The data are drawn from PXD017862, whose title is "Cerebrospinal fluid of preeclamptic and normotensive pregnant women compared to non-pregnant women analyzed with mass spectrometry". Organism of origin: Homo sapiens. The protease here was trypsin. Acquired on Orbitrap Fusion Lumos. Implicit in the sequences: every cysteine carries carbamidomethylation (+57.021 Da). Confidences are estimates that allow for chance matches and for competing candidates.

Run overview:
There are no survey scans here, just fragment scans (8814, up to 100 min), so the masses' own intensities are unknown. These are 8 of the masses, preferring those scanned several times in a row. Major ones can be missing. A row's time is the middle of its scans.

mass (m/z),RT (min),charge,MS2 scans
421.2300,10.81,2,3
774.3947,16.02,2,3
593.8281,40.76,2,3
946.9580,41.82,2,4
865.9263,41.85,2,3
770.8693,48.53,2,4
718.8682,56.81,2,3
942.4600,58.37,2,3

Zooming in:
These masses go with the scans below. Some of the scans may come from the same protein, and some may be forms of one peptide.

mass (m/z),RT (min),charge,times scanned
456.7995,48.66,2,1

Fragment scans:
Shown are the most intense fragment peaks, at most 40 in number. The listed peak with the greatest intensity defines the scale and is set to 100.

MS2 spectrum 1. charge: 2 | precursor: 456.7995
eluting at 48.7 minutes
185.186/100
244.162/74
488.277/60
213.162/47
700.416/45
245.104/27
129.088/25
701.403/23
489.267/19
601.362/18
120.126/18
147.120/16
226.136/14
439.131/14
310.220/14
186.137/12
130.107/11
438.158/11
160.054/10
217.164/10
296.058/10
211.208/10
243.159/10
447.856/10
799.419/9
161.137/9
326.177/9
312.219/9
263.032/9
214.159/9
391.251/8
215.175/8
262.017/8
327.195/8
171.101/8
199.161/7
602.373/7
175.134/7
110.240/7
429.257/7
Proposed peptides: {"LVVLPFPK": 0.85}
Annotation:
213.162  b(2)
244.162  y(2)
312.219  b(3)
488.277  y(4)
601.362  y(5)
602.373  y(5) 13C
700.416  y(6)

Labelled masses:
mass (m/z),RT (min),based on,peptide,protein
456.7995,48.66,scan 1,LVVLPFPK,FETUB